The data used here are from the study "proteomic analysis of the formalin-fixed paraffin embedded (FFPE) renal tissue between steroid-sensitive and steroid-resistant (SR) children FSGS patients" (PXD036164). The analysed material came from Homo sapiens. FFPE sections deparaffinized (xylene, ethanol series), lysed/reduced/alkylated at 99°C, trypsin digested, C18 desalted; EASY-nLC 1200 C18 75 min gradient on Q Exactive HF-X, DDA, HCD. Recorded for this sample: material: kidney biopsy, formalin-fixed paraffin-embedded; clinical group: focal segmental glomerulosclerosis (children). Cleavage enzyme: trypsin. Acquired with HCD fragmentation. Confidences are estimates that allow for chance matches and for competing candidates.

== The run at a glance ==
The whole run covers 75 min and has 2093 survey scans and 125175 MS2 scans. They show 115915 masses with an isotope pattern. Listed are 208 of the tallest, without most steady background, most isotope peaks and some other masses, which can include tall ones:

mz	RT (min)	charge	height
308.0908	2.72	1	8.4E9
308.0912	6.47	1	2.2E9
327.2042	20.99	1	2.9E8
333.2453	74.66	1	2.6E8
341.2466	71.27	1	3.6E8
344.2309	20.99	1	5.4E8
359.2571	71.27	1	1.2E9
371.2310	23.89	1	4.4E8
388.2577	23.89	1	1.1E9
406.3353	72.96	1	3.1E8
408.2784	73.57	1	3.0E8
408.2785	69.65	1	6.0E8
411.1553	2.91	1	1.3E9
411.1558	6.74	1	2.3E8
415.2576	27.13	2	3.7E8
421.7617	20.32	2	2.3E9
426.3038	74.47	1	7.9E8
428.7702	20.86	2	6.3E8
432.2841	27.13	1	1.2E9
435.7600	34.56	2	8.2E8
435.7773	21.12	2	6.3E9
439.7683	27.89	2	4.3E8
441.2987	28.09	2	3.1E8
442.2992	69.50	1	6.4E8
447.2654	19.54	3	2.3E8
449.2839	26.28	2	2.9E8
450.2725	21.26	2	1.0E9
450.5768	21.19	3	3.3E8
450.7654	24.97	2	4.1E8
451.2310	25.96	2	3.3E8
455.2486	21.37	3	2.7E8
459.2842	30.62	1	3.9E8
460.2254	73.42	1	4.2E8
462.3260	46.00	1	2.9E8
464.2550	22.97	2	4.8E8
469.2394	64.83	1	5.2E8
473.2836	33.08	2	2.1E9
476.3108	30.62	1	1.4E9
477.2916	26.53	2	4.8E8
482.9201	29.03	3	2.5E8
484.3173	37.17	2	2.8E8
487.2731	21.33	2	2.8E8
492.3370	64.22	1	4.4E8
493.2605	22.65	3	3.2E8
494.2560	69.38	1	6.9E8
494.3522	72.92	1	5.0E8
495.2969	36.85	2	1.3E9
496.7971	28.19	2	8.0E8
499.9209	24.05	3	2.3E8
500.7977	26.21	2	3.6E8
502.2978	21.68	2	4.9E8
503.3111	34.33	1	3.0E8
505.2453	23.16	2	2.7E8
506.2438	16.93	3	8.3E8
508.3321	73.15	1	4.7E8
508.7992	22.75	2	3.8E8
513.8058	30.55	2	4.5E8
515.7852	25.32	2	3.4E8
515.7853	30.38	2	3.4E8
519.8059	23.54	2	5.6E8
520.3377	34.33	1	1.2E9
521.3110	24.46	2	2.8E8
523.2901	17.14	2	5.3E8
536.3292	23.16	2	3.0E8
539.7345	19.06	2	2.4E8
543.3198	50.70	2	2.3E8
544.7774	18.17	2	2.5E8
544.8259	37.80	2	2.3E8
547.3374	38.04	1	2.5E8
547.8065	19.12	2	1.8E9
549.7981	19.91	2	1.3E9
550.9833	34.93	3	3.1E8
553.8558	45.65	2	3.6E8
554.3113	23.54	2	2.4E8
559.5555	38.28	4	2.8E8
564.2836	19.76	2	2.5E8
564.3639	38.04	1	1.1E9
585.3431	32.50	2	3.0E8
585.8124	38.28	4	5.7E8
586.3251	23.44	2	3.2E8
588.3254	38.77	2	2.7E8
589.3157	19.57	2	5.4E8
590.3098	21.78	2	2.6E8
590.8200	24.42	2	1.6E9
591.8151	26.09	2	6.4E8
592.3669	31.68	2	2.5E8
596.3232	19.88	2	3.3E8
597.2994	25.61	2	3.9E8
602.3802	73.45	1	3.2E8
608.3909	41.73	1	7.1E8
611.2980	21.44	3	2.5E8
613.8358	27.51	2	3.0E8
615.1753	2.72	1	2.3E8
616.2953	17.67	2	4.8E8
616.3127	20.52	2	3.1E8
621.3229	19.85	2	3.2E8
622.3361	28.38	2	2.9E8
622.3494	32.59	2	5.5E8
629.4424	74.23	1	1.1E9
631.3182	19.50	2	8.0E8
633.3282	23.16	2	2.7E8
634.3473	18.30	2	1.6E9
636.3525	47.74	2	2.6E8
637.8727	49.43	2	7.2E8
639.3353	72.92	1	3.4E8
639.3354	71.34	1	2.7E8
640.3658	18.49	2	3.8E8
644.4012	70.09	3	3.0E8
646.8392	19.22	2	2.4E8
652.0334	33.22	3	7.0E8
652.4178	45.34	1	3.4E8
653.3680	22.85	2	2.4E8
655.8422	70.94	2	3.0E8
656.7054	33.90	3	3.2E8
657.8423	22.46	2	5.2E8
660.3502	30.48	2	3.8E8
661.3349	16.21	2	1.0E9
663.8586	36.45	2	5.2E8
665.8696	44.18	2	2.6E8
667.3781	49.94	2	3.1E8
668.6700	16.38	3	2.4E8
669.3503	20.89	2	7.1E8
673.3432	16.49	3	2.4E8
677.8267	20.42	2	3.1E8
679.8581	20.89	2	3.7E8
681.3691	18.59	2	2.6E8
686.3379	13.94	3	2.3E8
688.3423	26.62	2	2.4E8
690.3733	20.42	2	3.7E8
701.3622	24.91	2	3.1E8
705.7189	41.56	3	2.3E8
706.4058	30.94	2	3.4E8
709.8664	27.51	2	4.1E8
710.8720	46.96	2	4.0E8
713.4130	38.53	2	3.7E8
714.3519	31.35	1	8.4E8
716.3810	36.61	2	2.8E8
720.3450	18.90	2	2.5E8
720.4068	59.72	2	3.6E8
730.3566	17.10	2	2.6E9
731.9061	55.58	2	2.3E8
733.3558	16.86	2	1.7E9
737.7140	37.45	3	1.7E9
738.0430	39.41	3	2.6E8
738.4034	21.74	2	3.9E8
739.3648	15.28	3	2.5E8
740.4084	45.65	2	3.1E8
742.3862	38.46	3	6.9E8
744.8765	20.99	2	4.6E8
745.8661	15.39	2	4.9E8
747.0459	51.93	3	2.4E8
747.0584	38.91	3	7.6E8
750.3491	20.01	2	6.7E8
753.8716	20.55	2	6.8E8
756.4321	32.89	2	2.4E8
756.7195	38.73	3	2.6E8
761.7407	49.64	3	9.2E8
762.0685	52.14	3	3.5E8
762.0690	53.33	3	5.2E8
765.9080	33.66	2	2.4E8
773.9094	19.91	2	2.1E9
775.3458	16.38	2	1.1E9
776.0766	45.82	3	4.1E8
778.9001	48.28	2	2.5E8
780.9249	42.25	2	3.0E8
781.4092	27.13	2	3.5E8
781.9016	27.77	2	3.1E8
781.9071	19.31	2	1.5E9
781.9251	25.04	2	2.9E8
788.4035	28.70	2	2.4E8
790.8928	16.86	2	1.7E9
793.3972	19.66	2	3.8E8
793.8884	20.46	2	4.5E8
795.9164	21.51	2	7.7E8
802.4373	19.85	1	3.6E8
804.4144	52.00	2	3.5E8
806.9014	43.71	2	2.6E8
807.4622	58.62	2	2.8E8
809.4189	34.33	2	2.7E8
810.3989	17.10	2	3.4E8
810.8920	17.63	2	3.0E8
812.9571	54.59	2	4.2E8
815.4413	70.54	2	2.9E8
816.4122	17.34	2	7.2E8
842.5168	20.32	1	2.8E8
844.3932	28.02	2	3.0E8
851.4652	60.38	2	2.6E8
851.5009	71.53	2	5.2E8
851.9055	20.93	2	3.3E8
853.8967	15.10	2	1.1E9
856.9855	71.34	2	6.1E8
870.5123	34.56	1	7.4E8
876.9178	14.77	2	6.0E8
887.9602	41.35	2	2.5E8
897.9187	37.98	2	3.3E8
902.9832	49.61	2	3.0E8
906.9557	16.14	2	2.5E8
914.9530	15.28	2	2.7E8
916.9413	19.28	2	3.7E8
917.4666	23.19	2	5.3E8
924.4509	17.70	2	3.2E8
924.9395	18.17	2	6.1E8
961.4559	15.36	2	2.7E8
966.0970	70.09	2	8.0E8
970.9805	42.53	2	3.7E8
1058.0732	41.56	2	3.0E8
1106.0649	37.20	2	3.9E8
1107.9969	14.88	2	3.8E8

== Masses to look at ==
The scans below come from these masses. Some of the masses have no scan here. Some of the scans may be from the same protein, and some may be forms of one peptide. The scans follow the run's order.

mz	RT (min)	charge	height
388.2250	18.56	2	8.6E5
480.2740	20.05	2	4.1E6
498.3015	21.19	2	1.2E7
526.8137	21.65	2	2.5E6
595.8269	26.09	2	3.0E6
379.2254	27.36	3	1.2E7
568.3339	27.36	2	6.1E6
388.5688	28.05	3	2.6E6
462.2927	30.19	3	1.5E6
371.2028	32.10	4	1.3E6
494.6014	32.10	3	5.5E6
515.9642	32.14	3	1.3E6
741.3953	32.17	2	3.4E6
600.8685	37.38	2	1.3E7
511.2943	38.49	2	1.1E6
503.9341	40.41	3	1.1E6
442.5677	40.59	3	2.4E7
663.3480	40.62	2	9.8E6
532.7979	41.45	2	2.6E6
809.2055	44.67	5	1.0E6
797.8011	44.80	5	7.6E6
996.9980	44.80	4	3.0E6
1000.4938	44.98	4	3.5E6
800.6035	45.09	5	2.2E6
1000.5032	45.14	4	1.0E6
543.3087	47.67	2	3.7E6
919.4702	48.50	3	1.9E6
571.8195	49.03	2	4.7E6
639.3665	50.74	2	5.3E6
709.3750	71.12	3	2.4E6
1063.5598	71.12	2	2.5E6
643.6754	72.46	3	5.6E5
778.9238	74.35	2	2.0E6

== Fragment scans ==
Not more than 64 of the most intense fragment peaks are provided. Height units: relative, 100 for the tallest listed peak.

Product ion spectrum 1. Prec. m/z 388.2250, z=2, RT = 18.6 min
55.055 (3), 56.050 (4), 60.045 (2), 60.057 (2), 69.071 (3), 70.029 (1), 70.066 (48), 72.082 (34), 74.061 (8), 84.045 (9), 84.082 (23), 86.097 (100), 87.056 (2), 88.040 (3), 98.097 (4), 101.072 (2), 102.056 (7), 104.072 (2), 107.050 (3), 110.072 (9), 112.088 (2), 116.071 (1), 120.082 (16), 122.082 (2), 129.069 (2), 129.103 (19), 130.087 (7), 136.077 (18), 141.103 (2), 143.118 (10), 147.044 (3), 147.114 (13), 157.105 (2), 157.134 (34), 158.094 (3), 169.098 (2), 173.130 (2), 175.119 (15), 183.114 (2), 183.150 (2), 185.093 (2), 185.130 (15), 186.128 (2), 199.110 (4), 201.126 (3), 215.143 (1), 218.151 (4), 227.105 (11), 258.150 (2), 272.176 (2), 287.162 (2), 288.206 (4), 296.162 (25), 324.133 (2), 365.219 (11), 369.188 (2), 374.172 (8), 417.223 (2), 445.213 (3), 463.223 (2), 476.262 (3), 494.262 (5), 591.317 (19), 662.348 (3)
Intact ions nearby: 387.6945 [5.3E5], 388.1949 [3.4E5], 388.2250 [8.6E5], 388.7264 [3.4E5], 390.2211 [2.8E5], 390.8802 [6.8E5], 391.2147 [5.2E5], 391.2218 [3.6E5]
Labelled peaks:
  147.114 y1
  218.151 y2
  365.219 y3
  494.262 y4
  591.317 y5
  296.162 y5^2
  662.348 y6
  185.130 b2
  129.103 y1-H2O
  130.087 y1-NH3
  201.126 y2-NH3
  157.134 a2
  141.103 int AP-CO
  169.098 int AP
  199.110 int PE-CO
  227.105 int PE
  374.172 int PEF
  445.213 int APEF
  70.066 imm P
  84.045 imm E-H2O
  84.082 imm K-NH3
  86.097 imm L/I
  102.056 imm E
  120.082 imm F
Candidate sequences: {"LAPEFAK": 0.99}

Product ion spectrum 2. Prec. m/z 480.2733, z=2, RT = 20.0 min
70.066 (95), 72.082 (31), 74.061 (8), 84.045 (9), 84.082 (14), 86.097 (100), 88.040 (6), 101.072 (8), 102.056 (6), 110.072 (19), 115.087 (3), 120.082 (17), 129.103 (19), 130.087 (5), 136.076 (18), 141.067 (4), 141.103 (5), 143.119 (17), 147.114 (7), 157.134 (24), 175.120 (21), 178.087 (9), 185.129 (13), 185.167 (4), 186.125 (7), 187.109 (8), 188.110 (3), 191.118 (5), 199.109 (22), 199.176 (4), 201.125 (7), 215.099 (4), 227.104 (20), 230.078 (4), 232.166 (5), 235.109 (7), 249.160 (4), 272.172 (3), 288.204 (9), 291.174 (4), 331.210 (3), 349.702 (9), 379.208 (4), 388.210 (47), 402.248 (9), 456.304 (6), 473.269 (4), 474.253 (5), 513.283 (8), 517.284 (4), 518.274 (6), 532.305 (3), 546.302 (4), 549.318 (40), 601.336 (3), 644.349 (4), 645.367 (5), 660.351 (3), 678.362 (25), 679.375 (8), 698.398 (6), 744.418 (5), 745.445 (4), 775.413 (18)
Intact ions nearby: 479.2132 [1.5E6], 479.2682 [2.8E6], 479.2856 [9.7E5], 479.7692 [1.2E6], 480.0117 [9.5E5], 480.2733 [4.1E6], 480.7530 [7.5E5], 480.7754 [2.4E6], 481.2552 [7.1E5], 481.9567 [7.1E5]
Against scan 1, the neutral mass is about 184.10 Da heavier. Shared peaks include that scan's b2. Moved by the same mass: scan 1's y1 to 331.210 (y2 here), y2 to 402.248 (y3 here), y3 to 549.318 (y4 here), y4 to 678.362 (y5 here), y5 to 775.413 (y6 here).
Labelled peaks:
  175.120 y1
  331.210 y2
  402.248 y3
  549.318 y4
  678.362 y5
  775.413 y6
  388.210 y6^2
  185.129 b2
  660.351 y5-H2O
  379.208 y6-H2O^2
  157.134 a2
  199.109 int PE-CO
  227.104 int PE
  70.066 imm P
  84.045 imm E-H2O
  86.097 imm L/I
  102.056 imm E
  120.082 imm F
Candidate sequences: {"LAPEFAK[Formyl]R": 0.90}

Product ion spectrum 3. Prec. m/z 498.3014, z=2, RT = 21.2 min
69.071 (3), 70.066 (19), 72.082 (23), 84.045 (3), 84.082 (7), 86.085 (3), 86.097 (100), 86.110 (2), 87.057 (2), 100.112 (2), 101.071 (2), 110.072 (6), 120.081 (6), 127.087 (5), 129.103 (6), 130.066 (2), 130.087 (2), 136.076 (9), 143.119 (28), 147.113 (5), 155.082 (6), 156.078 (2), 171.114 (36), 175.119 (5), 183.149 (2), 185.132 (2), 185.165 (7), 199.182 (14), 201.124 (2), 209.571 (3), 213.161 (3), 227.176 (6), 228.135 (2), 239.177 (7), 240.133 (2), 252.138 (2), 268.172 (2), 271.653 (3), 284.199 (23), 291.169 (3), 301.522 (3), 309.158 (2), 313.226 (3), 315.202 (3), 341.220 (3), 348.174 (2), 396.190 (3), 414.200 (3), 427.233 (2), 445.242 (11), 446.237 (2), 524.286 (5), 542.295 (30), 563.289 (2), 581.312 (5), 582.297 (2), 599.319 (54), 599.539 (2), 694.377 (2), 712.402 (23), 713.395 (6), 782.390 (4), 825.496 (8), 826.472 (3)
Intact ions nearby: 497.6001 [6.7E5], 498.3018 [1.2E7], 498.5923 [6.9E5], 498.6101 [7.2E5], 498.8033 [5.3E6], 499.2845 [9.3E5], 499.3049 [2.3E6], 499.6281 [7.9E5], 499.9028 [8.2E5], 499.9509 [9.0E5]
Labelled peaks:
  147.113 y1
  291.169 y3
  445.242 y5
  542.295 y6
  271.653 y6^2
  599.319 y7
  712.402 y8
  825.496 y9
  171.114 b2
  284.199 b3
  129.103 y1-H2O
  130.087 y1-NH3
  427.233 y5-H2O
  524.286 y6-H2O
  581.312 y7-H2O
  582.297 y7-NH3
  143.119 a2
  127.087 int GP-CO
  155.082 int GP
  185.165 int VI-CO
  199.182 int IL-CO
  213.161 int VI
  227.176 int IL
  309.158 int GPPG
  396.190 int PPGSG
  70.066 imm P
  72.082 imm V
  84.082 imm K-NH3
  86.097 imm L/I
Candidate sequences: {"AVILGPPGSGK": 0.99}

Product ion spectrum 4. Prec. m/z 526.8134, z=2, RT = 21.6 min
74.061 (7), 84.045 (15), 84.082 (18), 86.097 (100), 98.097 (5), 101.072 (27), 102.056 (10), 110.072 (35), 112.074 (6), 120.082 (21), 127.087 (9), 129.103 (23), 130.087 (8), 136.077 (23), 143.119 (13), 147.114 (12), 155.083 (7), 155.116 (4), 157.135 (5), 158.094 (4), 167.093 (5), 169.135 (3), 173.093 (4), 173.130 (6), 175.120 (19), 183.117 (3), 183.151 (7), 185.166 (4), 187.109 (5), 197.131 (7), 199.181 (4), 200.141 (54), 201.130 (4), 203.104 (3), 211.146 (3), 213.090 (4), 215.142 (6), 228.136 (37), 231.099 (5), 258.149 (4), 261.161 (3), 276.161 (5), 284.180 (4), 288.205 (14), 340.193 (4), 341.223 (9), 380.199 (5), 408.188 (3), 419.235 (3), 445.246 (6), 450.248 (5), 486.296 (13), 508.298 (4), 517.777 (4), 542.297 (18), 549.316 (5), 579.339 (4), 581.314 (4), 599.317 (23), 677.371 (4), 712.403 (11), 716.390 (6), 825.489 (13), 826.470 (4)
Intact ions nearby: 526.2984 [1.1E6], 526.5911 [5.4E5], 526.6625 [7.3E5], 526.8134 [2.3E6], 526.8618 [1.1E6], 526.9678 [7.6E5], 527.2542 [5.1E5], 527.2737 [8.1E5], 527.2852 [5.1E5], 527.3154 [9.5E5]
Against scan 3, this peptide measures about 57.02 Da heavier. Shared peaks include scan 3's y1, y5, y6, y7, y8 and y9. Shifted by that mass: that scan's b2 to 228.136, b3 to 341.223.
Labelled peaks:
  147.114 y1
  445.246 y5
  542.297 y6
  599.317 y7
  712.403 y8
  825.489 y9
  228.136 b2
  341.223 b3
  129.103 y1-H2O
  130.087 y1-NH3
  187.109 y2-NH3
  581.314 y7-H2O
  101.072 a1
  200.141 a2
  127.087 int GP-CO
  155.083 int GP
  84.082 imm K-NH3
  86.097 imm L/I
Candidate sequences: {"[Carbamidomethyl]-AVILGPPGSGK": 0.70}

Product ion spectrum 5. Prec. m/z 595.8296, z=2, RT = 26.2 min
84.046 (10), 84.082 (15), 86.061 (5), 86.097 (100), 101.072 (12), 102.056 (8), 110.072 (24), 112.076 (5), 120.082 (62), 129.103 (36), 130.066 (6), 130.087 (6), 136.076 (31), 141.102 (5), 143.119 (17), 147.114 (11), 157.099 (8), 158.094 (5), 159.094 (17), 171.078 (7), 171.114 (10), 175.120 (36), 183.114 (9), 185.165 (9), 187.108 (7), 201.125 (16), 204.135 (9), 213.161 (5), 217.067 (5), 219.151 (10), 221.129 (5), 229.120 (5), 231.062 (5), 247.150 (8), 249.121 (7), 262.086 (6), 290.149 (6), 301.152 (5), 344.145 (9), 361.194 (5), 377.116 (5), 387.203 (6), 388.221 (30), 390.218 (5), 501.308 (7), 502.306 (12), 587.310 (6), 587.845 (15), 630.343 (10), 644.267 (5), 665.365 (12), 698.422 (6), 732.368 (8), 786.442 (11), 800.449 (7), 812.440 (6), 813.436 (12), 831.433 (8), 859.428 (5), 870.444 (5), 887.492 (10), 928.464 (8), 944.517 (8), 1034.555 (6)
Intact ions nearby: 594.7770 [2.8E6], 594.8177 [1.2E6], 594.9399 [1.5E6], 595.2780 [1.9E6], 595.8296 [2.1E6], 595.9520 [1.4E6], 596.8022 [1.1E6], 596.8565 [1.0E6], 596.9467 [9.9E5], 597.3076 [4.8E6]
Labelled peaks:
  147.114 y1
  204.135 y2
  388.221 y4
  501.308 y5
  630.343 y6
  786.442 y7
  887.492 y8
  1034.555 y9
  157.099 b2
  130.087 y1-NH3
  187.108 y2-NH3
  387.203 b4-H2O
  129.103 a2
  587.310 p-NH3^2
  84.046 imm E-H2O
  84.082 imm K-NH3
  86.097 imm L/I
  102.056 imm E
  120.082 imm F
Candidate sequences: {"GVFTK[Formyl]ELPSGK": 0.90}

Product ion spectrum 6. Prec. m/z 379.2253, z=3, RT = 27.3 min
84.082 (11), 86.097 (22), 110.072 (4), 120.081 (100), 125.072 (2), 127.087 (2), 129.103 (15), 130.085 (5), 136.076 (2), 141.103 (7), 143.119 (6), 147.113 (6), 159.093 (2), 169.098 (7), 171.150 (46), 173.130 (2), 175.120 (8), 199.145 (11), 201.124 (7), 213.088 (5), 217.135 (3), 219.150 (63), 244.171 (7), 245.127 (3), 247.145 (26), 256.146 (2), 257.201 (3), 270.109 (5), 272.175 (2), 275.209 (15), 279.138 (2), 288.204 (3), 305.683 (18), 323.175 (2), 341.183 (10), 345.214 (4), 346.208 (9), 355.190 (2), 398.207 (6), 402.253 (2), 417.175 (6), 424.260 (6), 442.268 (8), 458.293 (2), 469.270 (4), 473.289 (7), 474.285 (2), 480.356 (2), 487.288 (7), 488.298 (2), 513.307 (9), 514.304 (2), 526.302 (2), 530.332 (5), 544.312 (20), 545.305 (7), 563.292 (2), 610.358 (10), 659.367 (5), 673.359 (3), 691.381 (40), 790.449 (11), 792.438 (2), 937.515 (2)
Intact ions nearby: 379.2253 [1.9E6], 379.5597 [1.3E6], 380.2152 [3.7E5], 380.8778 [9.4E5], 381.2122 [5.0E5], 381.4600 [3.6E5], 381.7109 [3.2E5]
Labelled peaks:
  147.113 y1
  275.209 y2
  487.288 y4
  544.312 y5
  691.381 y6
  790.449 y7
  937.515 y8
  199.145 b2
  129.103 y1-H2O
  130.085 y1-NH3
  257.201 y2-H2O
  526.302 y5-H2O
  171.150 a2
  213.088 int PD
  219.150 int VF-CO
  247.145 int VF
  270.109 int GPD
  341.183 int PDK
  398.207 int GPDK
  84.082 imm K-NH3
  120.081 imm F
Candidate sequences: {"VVFVFGPDKK": 0.99}

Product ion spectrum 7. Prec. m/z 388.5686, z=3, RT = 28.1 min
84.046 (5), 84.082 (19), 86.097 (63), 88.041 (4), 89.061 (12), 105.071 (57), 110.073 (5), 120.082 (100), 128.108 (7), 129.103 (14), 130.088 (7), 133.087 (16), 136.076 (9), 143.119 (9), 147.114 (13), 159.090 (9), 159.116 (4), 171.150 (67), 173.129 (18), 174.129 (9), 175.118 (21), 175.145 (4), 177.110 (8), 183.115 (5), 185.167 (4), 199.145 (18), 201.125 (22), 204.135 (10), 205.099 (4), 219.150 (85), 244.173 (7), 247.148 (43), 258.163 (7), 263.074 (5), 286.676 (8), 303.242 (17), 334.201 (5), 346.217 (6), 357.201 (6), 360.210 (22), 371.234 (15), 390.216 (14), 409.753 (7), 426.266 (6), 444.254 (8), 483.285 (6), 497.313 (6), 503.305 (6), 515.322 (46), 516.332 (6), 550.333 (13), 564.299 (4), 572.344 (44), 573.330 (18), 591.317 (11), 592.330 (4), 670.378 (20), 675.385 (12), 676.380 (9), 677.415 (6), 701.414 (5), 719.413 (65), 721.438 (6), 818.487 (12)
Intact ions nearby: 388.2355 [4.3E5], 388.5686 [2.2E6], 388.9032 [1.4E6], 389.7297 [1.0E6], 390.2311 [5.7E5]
Compared with scan 6, the neutral mass is about 28.03 Da heavier. The peaks in common include scan 6's b2 and y1. Shifted by that mass: scan 6's y2 to 303.242, y4 to 515.322, y5 to 572.344, y6 to 719.413, y7 to 818.487.
Labelled peaks:
  147.114 y1
  303.242 y2
  515.322 y4
  258.163 y4^2
  572.344 y5
  286.676 y5^2
  719.413 y6
  360.210 y6^2
  818.487 y7
  199.145 b2
  346.217 b3
  129.103 y1-H2O
  130.088 y1-NH3
  201.125 y3-NH3^2
  497.313 y4-H2O
  171.150 a2
  205.099 int FG
  84.082 imm K-NH3
  88.041 imm D
  120.082 imm F
Candidate sequences: {"VVFVFGPDK[Dimethyl]K": 0.90}

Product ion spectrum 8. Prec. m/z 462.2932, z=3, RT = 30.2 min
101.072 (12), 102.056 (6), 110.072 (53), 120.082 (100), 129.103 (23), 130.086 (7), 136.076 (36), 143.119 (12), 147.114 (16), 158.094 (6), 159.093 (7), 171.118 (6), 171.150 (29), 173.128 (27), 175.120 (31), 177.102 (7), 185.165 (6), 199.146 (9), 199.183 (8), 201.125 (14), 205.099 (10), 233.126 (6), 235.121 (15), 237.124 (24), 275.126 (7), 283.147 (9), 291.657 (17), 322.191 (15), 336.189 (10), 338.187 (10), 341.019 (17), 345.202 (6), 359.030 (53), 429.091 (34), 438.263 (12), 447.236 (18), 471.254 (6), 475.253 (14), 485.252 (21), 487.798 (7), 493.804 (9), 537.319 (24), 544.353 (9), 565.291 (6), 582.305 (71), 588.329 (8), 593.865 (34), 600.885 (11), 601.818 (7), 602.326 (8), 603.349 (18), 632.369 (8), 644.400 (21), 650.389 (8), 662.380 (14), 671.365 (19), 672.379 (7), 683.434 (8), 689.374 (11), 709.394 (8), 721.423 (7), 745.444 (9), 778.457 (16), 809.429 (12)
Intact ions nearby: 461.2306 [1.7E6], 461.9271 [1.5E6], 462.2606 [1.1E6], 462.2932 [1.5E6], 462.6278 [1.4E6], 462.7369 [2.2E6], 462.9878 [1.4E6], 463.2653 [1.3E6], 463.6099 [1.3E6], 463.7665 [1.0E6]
Labelled peaks:
  175.120 y1
  632.369 y5
  745.444 y6
  493.804 y8^2
  537.319 y9^2
  593.865 y10^2
  199.146 b2
  158.094 y1-NH3
  171.150 a2
  101.072 imm Q
  102.056 imm E
Candidate sequences: {"VVISLQLTAEK[Dimethyl]R": 0.35}

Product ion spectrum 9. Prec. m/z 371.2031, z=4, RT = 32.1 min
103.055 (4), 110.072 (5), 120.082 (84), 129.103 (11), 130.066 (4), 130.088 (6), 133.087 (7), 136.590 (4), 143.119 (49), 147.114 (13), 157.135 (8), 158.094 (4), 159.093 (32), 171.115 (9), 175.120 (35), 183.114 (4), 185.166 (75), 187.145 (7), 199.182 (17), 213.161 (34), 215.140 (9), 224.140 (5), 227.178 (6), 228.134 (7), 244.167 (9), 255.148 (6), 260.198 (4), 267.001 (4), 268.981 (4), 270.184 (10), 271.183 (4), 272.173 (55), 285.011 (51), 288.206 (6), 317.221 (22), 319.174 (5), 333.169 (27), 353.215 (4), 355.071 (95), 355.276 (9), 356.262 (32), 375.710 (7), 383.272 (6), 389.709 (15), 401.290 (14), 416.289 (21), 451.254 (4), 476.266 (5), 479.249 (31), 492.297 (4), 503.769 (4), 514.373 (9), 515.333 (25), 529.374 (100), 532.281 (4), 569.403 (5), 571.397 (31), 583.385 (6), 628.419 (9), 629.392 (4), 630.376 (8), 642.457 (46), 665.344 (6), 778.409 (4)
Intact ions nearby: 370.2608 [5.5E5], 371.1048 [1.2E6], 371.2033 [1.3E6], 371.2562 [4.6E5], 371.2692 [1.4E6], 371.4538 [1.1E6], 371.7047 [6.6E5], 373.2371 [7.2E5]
Labelled peaks:
  175.120 y1
  272.173 y2
  136.590 y2^2
  476.266 y4
  479.249 b4
  333.169 b5^2
  778.409 b6
  389.709 b6^2
  503.769 b8^2
  532.281 b9^2
  158.094 y1-NH3
  255.148 y2-NH3
  451.254 a4
  110.072 imm H
  120.082 imm F
  159.093 imm W
Candidate sequences: {"RGQHWLLDGFPR": 0.99}

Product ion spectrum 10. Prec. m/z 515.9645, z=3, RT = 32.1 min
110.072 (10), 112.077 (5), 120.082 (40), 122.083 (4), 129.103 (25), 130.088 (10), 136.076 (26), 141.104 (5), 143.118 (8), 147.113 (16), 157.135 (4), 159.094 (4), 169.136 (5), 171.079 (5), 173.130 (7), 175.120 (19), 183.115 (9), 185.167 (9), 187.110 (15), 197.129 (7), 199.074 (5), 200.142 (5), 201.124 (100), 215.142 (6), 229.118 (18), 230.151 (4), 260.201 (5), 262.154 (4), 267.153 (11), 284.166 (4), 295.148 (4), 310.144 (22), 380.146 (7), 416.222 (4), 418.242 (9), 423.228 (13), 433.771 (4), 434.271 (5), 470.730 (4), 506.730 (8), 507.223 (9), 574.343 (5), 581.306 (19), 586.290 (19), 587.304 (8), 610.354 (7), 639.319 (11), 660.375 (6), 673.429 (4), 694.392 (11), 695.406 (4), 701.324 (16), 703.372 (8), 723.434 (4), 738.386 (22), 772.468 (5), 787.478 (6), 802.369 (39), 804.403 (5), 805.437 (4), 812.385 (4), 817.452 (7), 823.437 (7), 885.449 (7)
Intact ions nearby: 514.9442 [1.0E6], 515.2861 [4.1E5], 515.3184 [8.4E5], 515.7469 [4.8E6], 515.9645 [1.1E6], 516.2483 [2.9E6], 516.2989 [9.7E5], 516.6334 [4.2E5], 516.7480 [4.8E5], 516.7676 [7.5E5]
Labelled peaks:
  175.120 y1
  262.154 y2
  418.242 y3
  581.306 y4
  694.392 y5
  823.437 y6
  610.354 b6
  723.434 b7
  187.110 a2
  136.076 imm Y
Candidate sequences: {"DVAKPVIELYK[Formyl]SR": 0.75}

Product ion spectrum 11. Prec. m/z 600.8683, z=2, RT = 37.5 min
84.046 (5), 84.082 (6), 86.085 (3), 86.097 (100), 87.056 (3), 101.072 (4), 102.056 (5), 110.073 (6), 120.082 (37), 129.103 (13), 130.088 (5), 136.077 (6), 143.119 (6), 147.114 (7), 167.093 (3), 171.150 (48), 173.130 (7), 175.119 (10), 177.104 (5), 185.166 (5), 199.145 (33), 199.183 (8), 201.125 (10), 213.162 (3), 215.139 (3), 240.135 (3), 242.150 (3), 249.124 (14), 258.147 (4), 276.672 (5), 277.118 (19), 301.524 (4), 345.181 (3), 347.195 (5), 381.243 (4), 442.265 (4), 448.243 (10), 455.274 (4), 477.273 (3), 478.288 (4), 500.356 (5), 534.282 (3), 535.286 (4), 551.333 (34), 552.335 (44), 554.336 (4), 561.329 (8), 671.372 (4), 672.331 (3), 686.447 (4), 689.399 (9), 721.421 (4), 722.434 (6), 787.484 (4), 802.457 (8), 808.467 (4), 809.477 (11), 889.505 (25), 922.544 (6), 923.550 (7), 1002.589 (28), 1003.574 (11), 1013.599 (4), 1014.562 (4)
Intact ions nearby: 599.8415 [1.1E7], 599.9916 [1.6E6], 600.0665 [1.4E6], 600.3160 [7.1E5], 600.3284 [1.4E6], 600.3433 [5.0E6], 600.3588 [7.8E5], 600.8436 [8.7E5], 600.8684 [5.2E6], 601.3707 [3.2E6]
Labelled peaks:
  147.114 y1
  347.195 y3
  448.243 y4
  561.329 y5
  889.505 y8
  1002.589 y9
  551.333 y10^2
  199.145 b2
  129.103 y1-H2O
  130.088 y1-NH3
  258.147 y2-H2O
  671.372 y6-H2O
  171.150 a2
  173.130 int IS-CO
  185.166 int VI-CO
  201.125 int IS
  213.162 int VI
  215.139 int LT
  242.150 int LQ
  442.265 int ISLQ
  84.046 imm E-H2O
  84.082 imm K-NH3
  86.097 imm L/I
  101.072 imm Q
  102.056 imm E
Candidate sequences: {"VVISLQLTAEK": 0.99}

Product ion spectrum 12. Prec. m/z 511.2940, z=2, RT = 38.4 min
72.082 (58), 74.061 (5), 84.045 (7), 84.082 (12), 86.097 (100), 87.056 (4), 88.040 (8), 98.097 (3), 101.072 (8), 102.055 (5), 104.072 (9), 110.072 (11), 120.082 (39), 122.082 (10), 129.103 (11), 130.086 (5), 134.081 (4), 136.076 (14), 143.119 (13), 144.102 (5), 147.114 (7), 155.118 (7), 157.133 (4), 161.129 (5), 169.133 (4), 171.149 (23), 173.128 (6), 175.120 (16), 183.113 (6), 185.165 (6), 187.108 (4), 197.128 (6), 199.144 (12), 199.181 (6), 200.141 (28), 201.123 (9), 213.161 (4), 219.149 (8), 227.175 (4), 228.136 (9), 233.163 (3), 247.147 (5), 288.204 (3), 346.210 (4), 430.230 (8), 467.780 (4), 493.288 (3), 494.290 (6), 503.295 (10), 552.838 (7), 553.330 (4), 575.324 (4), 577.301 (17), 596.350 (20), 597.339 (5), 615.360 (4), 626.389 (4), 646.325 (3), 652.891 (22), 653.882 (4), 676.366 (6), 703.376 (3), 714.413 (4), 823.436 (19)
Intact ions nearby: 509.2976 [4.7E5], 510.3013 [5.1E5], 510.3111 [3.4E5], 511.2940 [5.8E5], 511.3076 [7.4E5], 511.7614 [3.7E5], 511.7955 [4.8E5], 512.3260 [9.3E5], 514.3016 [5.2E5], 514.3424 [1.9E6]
Labelled peaks: nothing assigned
Candidate sequences: unknown

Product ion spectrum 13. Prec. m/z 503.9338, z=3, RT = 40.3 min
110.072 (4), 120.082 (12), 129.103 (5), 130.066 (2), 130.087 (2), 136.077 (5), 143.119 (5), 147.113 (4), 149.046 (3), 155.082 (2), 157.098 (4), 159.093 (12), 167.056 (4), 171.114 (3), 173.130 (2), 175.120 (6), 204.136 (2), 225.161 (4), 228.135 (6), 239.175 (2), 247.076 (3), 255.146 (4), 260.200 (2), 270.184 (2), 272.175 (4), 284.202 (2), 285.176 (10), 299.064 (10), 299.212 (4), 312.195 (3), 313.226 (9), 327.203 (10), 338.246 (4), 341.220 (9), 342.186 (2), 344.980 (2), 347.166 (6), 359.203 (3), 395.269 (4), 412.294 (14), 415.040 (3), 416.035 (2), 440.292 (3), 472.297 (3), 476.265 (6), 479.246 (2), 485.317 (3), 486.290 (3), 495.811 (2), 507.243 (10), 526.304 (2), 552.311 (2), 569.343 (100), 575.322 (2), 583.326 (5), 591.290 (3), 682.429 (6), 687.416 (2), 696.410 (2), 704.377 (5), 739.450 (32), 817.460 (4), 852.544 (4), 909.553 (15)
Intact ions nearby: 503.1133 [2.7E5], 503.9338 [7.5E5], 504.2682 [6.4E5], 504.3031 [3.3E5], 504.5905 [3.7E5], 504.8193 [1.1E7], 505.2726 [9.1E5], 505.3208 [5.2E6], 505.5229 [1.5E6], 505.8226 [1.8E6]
Relative to scan 9, the neutral mass is about 28.00 Da heavier. Recurring here: scan 9's y1, y2 and y4. Shifted by that mass, divided by the ion's charge: scan 9's b4 to 507.243, b5^2 to 347.166.
Labelled peaks:
  175.120 y1
  272.175 y2
  476.265 y4
  591.290 y5
  704.377 y6
  817.460 y7
  507.243 b4
  347.166 b5^2
  255.146 y2-NH3
  342.186 a3
  479.246 a4
  110.072 imm H
  120.082 imm F
  159.093 imm W
Candidate sequences: {"[Formyl]-RGQHWLLDGFPR": 0.55}

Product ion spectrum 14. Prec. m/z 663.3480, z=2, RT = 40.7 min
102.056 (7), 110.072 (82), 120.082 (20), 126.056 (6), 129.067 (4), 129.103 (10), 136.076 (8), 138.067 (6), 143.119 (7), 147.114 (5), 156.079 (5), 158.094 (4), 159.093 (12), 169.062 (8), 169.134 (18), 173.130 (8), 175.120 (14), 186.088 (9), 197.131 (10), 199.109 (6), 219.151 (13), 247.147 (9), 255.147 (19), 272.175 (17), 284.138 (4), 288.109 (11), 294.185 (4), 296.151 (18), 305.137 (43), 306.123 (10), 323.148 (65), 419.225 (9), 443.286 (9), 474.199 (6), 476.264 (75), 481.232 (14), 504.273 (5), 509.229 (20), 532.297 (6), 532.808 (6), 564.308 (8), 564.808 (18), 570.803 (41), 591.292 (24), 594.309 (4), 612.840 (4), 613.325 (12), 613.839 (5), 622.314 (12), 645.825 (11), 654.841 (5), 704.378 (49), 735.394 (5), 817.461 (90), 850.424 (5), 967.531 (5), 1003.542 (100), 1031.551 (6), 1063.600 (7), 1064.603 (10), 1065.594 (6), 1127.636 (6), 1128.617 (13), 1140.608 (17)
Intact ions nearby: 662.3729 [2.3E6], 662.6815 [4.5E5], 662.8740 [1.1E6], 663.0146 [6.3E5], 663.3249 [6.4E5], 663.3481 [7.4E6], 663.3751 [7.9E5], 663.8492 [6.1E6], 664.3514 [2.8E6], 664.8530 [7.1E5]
Against scan 9, the neutral mass is about 156.10 Da lighter. Recurring here: that scan's y1, y2 and y4. Moved by the same mass: scan 9's b4 to 323.148 (b3 here), b6 to 622.314 (b5 here).
Labelled peaks:
  175.120 y1
  272.175 y2
  476.264 y4
  591.292 y5
  296.151 y5^2
  704.378 y6
  817.461 y7
  1003.542 y8
  1140.608 y9
  570.803 y9^2
  186.088 b2
  323.148 b3
  509.229 b4
  622.314 b5
  735.394 b6
  850.424 b7
  255.147 y2-NH3
  169.062 b2-NH3
  305.137 b3-H2O
  306.123 b3-NH3
  158.094 a2
  481.232 a4
  110.072 imm H
  120.082 imm F
  159.093 imm W
Candidate sequences: {"GQHWLLDGFPR": 0.99}

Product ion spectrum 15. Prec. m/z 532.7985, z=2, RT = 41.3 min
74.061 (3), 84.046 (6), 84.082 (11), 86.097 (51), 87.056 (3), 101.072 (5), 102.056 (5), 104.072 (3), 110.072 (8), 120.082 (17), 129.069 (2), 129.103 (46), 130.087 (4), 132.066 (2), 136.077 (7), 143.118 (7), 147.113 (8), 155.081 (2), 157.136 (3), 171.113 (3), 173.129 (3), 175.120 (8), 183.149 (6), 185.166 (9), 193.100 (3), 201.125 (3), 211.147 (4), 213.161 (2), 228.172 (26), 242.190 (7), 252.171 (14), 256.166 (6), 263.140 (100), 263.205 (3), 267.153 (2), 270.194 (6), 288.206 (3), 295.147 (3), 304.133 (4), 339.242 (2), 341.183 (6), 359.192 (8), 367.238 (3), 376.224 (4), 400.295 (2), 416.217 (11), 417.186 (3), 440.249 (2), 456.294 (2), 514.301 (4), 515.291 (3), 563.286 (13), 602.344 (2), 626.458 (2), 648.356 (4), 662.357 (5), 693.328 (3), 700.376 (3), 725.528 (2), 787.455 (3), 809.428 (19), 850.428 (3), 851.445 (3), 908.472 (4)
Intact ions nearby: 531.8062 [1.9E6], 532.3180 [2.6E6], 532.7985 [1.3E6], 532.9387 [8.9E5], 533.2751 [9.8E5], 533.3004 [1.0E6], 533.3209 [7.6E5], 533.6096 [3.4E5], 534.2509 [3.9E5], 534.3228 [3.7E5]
Labelled peaks:
  147.113 y1
  359.192 y3
  416.217 y4
  563.286 y5
  662.357 y6
  809.428 y7
  908.472 y8
  256.166 b2
  130.087 y1-NH3
  341.183 y3-H2O
  129.103 a1
  228.172 a2
  84.082 imm K-NH3
  120.082 imm F
Candidate sequences: {"[Carbamidomethyl]-VVFVFGPDK": 0.85}

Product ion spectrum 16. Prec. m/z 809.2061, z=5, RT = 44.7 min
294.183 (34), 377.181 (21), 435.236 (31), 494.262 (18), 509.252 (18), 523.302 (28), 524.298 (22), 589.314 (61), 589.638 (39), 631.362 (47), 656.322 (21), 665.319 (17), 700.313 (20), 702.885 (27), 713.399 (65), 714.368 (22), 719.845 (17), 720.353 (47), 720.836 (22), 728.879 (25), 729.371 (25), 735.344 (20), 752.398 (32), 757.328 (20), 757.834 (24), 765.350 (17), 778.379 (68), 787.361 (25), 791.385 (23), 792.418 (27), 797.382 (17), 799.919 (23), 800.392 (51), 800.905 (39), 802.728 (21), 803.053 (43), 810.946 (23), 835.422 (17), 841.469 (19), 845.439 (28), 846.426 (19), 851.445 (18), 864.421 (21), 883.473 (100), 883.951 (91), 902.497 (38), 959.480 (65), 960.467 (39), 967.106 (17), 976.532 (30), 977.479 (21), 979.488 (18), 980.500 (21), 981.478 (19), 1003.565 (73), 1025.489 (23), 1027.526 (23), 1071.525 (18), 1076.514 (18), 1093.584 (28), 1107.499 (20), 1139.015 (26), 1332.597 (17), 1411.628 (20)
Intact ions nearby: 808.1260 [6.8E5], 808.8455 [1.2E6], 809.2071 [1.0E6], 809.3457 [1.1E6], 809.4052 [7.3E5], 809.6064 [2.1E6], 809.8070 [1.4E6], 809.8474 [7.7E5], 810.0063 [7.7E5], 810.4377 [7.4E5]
Labelled peaks: nothing assigned
Candidate sequences: no confident match

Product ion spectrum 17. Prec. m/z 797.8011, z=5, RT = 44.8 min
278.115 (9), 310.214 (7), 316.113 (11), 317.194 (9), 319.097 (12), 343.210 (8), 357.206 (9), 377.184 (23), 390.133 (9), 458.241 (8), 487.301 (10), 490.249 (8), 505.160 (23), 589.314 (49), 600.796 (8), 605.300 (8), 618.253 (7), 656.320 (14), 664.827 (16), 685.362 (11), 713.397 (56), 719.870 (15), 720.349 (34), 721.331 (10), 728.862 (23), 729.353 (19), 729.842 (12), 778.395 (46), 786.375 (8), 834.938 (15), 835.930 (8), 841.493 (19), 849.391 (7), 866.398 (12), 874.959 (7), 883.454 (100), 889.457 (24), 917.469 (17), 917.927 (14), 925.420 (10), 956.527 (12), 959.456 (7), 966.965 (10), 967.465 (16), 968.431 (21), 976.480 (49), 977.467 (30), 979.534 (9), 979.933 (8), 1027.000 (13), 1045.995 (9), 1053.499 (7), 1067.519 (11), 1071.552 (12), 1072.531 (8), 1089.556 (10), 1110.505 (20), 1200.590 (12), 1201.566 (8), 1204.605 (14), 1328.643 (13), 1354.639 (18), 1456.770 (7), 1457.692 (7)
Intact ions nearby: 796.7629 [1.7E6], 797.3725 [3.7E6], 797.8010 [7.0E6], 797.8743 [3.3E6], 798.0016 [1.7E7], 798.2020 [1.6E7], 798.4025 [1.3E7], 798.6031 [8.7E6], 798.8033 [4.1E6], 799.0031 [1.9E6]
Labelled peaks:
  317.194 y3
  487.301 y5
  713.397 y7
  357.206 y7^2
  841.493 y8
  956.527 y9
  1071.552 y10
  1200.590 y11
  600.796 y11^2
  1328.643 y12
  664.827 y12^2
  728.862 y13^2
  778.395 y14^2
  834.938 y15^2
  883.454 y16^2
  589.314 y16^3
  976.480 y18^2
  1027.000 y19^2
  377.184 b3
  605.300 b5
  866.398 b7
  966.965 b17^2
  1045.995 b19^2
  1110.505 b20^2
  1457.692 b26^2
  656.320 y12-NH3^2
  720.349 y13-NH3^2
  874.959 y16-NH3^2
  967.465 y18-H2O^2
  849.391 b7-NH3
  278.115 int YN
  310.214 int PLV
Candidate sequences: {"VYNLDFNPPHVHGIDDVTGEPLVQQEDDKPEAVAAR": 0.99}

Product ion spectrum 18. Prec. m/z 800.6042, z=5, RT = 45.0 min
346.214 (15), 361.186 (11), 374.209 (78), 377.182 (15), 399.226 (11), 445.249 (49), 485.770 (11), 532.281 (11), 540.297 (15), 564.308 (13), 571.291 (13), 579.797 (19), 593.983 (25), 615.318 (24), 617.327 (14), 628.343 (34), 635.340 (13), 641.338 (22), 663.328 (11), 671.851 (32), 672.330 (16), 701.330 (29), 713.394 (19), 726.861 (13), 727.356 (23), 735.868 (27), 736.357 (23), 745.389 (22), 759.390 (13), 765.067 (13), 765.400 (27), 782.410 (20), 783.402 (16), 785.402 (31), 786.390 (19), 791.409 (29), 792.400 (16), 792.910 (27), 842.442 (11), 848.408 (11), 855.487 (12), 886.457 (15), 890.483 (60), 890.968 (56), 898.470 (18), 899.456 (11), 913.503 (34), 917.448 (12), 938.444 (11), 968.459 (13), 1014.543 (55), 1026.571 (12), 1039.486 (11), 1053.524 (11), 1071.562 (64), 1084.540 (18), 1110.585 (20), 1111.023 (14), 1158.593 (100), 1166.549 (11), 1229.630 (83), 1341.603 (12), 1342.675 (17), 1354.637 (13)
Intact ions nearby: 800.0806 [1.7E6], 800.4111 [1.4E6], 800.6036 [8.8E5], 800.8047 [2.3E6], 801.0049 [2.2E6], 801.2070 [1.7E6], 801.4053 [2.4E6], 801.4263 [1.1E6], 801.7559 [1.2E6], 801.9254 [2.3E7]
Labelled peaks:
  713.394 y7
  1071.562 y10
  1342.675 y12
  671.851 y12^2
  735.868 y13^2
  785.402 y14^2
  890.483 y16^2
  593.983 y16^3
  377.182 b3
  917.448 b16^2
  886.457 b24^3
  1053.524 y10-H2O
  663.328 y12-NH3^2
  726.861 y13-H2O^2
  727.356 y13-NH3^2
  848.408 b7-H2O
Candidate sequences: {"VYNLDFNPPHVHGIDDVTGEPLVQQE[Methyl]DDKPEAVAAR": 0.20, "VYNLDFNPPHVHGIDDVTGEPLVQQEDDK[Methyl]PEAVAAR": 0.10}
Same sequence; the site is what is uncertain.

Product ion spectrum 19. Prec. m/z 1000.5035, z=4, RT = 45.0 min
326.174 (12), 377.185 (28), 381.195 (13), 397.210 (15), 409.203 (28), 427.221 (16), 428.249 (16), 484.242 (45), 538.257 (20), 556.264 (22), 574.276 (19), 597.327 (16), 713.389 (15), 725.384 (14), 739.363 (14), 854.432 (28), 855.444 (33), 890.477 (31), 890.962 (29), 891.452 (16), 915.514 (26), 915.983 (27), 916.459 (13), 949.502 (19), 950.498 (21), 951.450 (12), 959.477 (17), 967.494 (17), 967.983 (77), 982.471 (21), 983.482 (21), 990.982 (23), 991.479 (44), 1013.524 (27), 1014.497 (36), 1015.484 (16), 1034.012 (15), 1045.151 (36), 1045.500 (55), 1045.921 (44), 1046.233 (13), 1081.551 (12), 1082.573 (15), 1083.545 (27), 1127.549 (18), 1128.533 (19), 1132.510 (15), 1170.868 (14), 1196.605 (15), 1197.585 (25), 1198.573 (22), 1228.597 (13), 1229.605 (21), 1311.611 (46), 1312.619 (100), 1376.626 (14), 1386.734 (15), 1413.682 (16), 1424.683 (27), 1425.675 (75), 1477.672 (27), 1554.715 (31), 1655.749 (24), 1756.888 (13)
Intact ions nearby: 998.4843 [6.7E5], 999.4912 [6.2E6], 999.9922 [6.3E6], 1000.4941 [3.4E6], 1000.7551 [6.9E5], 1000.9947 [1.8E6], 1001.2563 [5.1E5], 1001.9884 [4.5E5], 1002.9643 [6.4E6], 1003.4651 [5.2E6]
Labelled peaks:
  713.389 y7
  428.249 y8^2
  890.477 y16^2
  983.482 y18^2
  1034.012 y19^2
  1083.545 y20^2
  1198.573 y22^2
  377.185 b3
  1197.585 b10
  1128.533 b30^3
  1196.605 y11-H2O
Candidate sequences: {"VYNLDFNPPHVHGIDDVTGEPLVQQEDDK[Methyl]PEAVAAR": 0.20, "VYNLDFNPPHVHGIDDVTGE[Methyl]PLVQQEDDKPEAVAAR": 0.05}
Same sequence; the site is what is uncertain.

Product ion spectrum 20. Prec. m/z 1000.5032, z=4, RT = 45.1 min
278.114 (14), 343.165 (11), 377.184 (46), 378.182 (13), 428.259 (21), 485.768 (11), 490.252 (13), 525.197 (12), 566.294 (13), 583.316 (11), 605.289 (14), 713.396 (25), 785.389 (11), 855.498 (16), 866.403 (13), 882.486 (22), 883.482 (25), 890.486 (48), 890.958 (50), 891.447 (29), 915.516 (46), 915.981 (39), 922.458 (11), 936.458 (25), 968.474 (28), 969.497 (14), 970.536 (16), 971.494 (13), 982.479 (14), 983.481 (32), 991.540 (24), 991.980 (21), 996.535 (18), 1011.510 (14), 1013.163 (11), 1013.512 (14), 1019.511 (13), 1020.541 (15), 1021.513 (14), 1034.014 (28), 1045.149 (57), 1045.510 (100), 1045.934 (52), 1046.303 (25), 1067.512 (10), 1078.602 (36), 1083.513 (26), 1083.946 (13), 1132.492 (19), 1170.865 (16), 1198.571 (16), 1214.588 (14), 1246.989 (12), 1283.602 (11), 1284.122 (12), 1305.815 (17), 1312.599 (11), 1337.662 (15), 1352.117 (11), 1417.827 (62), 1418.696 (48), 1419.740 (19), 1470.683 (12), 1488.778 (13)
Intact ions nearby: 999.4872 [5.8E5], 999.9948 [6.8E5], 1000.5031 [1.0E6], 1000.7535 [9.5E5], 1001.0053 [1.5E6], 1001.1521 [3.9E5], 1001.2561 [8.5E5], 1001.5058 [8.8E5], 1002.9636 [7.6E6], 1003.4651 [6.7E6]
Labelled peaks:
  713.396 y7
  855.498 y8
  428.259 y8^2
  970.536 y9
  485.768 y9^2
  1214.588 y11
  1470.683 y13
  785.389 y14^2
  983.481 y18^2
  1034.014 y19^2
  1198.571 y22^2
  1283.602 y24^2
  377.184 b3
  605.289 b5
  866.403 b7
Candidate sequences: {"VYNLDFNPPHVHGIDDVTGEPLVQQEDDK[Methyl]PEAVAAR": 0.40}

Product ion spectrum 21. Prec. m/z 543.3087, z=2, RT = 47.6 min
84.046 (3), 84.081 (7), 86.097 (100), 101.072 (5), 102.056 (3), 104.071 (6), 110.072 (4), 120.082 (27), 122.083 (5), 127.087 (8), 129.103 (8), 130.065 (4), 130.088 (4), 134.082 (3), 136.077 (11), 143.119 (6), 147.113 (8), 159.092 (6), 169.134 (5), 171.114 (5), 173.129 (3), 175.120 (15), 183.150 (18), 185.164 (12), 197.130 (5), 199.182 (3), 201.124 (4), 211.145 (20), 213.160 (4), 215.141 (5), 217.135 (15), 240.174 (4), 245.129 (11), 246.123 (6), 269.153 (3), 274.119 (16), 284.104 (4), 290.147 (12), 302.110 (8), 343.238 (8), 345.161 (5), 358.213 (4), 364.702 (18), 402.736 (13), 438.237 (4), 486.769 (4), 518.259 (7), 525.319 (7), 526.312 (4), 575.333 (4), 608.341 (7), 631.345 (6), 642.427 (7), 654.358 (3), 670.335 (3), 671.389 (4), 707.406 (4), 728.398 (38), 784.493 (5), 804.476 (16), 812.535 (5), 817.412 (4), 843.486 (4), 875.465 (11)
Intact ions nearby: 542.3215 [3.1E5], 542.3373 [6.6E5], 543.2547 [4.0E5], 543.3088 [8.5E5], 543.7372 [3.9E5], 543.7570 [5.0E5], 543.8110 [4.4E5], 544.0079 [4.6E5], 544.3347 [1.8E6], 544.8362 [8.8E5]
Labelled peaks:
  175.120 y1
  290.147 y2
  518.259 y4
  631.345 y5
  728.398 y6
  364.702 y6^2
  875.465 y7
  438.237 y7^2
  211.145 b2
  358.213 b3
  183.150 a2
  217.135 int PF-CO
  245.129 int PF
  86.097 imm L/I
  120.082 imm F
Candidate sequences: {"LPFPIIDDR": 0.99}

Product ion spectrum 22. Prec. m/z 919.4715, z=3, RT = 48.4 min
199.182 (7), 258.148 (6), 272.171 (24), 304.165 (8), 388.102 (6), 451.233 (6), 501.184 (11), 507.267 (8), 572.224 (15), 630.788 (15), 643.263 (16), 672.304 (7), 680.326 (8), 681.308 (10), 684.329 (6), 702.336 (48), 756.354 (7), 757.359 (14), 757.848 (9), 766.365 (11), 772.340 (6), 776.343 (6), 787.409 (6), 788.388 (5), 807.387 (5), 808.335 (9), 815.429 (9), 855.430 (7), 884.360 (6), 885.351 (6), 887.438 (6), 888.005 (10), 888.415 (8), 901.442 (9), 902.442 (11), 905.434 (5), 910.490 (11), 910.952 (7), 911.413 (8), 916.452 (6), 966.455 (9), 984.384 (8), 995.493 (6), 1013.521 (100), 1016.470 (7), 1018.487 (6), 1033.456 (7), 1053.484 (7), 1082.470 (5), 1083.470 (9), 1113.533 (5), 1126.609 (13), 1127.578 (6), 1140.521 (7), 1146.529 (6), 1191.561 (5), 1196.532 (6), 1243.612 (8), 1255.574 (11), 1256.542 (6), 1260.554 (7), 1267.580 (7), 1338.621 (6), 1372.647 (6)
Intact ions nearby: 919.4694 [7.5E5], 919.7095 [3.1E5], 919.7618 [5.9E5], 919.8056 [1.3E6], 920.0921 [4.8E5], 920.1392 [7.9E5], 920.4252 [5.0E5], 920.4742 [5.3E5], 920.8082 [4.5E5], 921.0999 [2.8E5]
Labelled peaks: nothing assigned
Candidate sequences: no peptide assigned

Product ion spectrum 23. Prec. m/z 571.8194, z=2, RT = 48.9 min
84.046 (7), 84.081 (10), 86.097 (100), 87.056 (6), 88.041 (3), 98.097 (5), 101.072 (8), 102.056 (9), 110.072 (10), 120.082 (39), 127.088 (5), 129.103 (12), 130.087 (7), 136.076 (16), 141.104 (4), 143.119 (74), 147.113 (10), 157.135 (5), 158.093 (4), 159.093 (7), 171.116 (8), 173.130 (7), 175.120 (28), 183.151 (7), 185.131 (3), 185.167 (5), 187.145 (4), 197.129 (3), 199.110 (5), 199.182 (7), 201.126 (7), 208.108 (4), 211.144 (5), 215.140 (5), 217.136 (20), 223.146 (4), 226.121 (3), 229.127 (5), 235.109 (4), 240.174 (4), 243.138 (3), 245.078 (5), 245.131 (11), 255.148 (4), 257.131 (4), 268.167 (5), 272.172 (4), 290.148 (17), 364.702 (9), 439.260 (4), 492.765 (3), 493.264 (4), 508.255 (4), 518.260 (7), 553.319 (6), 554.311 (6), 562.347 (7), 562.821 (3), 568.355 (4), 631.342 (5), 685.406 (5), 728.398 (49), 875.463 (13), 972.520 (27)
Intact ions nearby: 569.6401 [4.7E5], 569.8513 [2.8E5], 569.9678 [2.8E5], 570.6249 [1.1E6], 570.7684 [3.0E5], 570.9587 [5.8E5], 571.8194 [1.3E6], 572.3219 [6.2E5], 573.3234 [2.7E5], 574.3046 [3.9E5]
Against scan 21, the neutral mass is about 57.02 Da heavier. Recurring here: that scan's y1, y2, y4, y5, y6, y6^2 and y7. Shifted by that mass: that scan's b2 to 268.167.
Labelled peaks:
  175.120 y1
  290.148 y2
  518.260 y4
  631.342 y5
  728.398 y6
  364.702 y6^2
  875.463 y7
  972.520 y8
  171.116 b1
  268.167 b2
  158.093 y1-NH3
  143.119 a1
  240.174 a2
  183.151 int PI-CO
  211.144 int PI
  217.136 int PF-CO
  245.131 int PF
  439.260 int PIID
  568.355 int PFPII
  86.097 imm L/I
  88.041 imm D
  120.082 imm F
Candidate sequences: {"[Carbamidomethyl]-LPFPIIDDR": 0.90}

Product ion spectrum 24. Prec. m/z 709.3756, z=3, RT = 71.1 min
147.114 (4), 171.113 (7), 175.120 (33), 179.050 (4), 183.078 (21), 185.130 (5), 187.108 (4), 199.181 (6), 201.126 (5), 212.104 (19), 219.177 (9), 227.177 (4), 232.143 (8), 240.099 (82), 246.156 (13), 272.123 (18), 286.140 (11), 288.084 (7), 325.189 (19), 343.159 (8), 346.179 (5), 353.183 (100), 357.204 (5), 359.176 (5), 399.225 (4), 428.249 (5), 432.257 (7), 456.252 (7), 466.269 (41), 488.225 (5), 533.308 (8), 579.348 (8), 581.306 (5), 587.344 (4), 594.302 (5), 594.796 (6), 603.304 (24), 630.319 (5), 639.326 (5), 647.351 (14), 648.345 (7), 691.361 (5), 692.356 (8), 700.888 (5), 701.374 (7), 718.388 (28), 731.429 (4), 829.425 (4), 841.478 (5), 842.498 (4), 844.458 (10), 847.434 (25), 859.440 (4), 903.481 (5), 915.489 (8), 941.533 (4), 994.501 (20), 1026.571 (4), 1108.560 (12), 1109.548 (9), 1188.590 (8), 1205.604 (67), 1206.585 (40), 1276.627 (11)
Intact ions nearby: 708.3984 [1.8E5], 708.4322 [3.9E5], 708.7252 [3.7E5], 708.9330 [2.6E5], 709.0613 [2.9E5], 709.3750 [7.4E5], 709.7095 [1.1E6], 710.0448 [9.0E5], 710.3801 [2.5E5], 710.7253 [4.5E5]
Labelled peaks:
  175.120 y1
  232.143 y2
  432.257 y4
  533.308 y5
  647.351 y6
  718.388 y7
  847.434 y8
  994.501 y9
  1108.560 y10
  1205.604 y11
  603.304 y11^2
  1276.627 y12
  183.078 b2
  240.099 b3
  353.183 b4
  466.269 b5
  579.348 b6
  630.319 y6-NH3
  829.425 y8-H2O
  594.302 y11-H2O^2
  594.796 y11-NH3^2
  212.104 a3
  325.189 a4
  171.113 int GL
  199.181 int LL-CO
  201.126 int TV
  227.177 int LL
  272.123 int GDV
  286.140 int LGD
  359.176 int PNF
  399.225 int LLGD
Candidate sequences: {"[Formyl]-PGGLLLGDVAPNFEANTTVGR": 0.90}

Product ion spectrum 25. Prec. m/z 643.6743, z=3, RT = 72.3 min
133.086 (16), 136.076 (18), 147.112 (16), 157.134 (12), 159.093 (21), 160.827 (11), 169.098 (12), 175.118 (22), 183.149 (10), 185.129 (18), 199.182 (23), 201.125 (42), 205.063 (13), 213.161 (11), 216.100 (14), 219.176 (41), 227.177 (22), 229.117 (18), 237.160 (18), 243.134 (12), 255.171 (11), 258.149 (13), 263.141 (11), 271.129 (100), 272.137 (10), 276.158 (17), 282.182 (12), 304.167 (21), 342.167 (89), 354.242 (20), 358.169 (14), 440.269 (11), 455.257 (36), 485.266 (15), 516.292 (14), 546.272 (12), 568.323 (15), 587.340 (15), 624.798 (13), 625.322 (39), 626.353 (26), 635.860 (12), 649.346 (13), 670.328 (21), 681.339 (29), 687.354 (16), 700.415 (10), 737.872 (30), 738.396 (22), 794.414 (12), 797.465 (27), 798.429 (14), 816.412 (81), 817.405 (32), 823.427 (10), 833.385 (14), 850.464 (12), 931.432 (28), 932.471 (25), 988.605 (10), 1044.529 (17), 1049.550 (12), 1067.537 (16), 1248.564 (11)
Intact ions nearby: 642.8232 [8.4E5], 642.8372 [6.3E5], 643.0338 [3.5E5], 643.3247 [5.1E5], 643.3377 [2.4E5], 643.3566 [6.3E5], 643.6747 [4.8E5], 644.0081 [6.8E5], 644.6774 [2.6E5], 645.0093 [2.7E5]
Labelled peaks:
  147.112 y1
  276.158 y2
  816.412 y7
  931.432 y8
  1044.529 y9
  1248.564 y11
  624.798 y11^2
  681.339 y12^2
  737.872 y13^2
  794.414 y14^2
  271.129 b2
  342.167 b3
  455.257 b4
  568.323 b5
  258.149 y2-H2O
  243.134 a2
Candidate sequences: {"[Formyl]-ELAILLGM[Oxidation]LDPAEKDEK": 0.90}

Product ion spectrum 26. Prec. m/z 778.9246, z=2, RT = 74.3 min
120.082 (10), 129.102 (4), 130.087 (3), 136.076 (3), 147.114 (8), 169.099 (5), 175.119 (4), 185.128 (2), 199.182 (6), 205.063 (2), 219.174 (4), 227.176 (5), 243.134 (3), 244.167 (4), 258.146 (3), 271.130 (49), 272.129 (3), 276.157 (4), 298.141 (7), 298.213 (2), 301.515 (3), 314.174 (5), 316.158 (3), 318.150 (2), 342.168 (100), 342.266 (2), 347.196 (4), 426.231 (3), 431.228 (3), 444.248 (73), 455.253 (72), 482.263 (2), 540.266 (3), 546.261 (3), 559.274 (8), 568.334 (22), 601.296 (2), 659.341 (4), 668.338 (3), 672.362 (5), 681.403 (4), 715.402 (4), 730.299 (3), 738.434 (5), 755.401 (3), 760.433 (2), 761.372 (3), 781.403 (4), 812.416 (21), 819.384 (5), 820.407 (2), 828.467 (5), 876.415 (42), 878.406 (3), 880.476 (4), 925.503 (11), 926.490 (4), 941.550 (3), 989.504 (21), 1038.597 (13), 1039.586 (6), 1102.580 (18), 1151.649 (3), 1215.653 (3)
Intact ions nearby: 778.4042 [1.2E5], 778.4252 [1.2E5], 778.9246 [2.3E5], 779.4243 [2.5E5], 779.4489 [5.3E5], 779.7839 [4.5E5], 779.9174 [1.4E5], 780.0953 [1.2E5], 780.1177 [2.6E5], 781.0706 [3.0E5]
Compared with scan 25, this peptide measures about 372.17 Da lighter. Recurring here: scan 25's b2, b3, b4, b5, y1 and y2. Moved by the same mass: scan 25's y7 to 444.248 (y4 here), y8 to 559.274 (y5 here), y9 to 672.362 (y6 here), y11 to 876.415 (y8 here).
Labelled peaks:
  147.114 y1
  276.157 y2
  347.196 y3
  444.248 y4
  559.274 y5
  672.362 y6
  819.384 y7
  876.415 y8
  989.504 y9
  1102.580 y10
  1215.653 y11
  271.130 b2
  342.168 b3
  455.253 b4
  568.334 b5
  738.434 b7
  129.102 y1-H2O
  130.087 y1-NH3
  258.146 y2-H2O
  426.231 y4-H2O
  755.401 y7-CH4SO
  812.416 y8-CH4SO
  925.503 y9-CH4SO
  243.134 a2
  314.174 a3
  169.099 int PA
  185.128 int LA
  199.182 int IL-CO
  227.176 int IL
  298.141 int PAE
  298.213 int LAI
  318.150 int LGM[Oxidation]
Candidate sequences: {"[Formyl]-ELAILLGM[Oxidation]LDPAEK": 0.90}

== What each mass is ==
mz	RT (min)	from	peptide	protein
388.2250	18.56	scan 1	LAPEFAK	PRDX6
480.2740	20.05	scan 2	LAPEFAK[Formyl]R	PRDX6
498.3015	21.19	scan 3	AVILGPPGSGK	AK4
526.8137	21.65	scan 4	[Carbamidomethyl]-AVILGPPGSGK (uncertain)	AK4, if the peptide is right
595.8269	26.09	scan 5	GVFTK[Formyl]ELPSGK	PRDX6
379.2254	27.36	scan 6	VVFVFGPDKK	PRDX6
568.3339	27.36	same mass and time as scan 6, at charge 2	VVFVFGPDKK	PRDX6
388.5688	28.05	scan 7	VVFVFGPDK[Dimethyl]K	PRDX6
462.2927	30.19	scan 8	VVISLQLTAEK[Dimethyl]R (only a guess)	PRDX6, if the peptide is right
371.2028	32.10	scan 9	RGQHWLLDGFPR	AK4
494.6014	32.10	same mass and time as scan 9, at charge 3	RGQHWLLDGFPR	AK4
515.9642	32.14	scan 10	DVAKPVIELYK[Formyl]SR (uncertain)	AK4, if the peptide is right
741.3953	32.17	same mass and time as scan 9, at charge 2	RGQHWLLDGFPR	AK4
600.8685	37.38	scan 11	VVISLQLTAEK	PRDX6
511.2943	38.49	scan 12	unknown	-
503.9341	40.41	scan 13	[Formyl]-RGQHWLLDGFPR (uncertain)	AK4, if the peptide is right
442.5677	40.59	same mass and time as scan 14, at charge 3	GQHWLLDGFPR	AK4
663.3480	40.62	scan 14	GQHWLLDGFPR	AK4
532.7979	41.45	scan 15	[Carbamidomethyl]-VVFVFGPDK	PRDX6
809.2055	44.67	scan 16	unknown	-
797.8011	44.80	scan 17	VYNLDFNPPHVHGIDDVTGEPLVQQEDDKPEAVAAR	AK4
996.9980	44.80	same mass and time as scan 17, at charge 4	VYNLDFNPPHVHGIDDVTGEPLVQQEDDKPEAVAAR	AK4
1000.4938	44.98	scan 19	VYNLDFNPPHVHGIDDVTGEPLVQQEDDK[Methyl]PEAVAAR (only a guess)	AK4, if the peptide is right
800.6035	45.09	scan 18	VYNLDFNPPHVHGIDDVTGEPLVQQE[Methyl]DDKPEAVAAR (only a guess)	AK4, if the peptide is right
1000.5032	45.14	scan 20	VYNLDFNPPHVHGIDDVTGEPLVQQEDDK[Methyl]PEAVAAR (only a guess)	AK4, if the peptide is right
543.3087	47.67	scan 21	LPFPIIDDR	PRDX6
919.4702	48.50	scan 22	unknown	-
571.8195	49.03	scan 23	[Carbamidomethyl]-LPFPIIDDR	PRDX6
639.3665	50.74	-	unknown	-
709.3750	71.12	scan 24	[Formyl]-PGGLLLGDVAPNFEANTTVGR	PRDX6
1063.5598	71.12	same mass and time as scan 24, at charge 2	[Formyl]-PGGLLLGDVAPNFEANTTVGR	PRDX6
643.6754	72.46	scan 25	[Formyl]-ELAILLGM[Oxidation]LDPAEKDEK	PRDX6
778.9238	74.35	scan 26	[Formyl]-ELAILLGM[Oxidation]LDPAEK	PRDX6

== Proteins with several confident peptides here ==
- Scans 1, 2, 5, 6, 7, 11, 15, 21, 23, 24, 25 and 26: 10 peptides of Peroxiredoxin-6 (PRDX6, P30041). These scans cover residues 2-22, 57-64, 98-106, 109-125, 133-142, 163-173 and 205-215 of its 224 residues. Scan 8 may belong here too.
- Scans 3, 9, 14 and 17: 4 peptides of Adenylate kinase 4, mitochondrial (AK4, P27144). These scans cover residues 8-18, 81-92 and 135-170 of its 223 residues. Scans 4, 10, 13, 18, 19 and 20 may belong here too.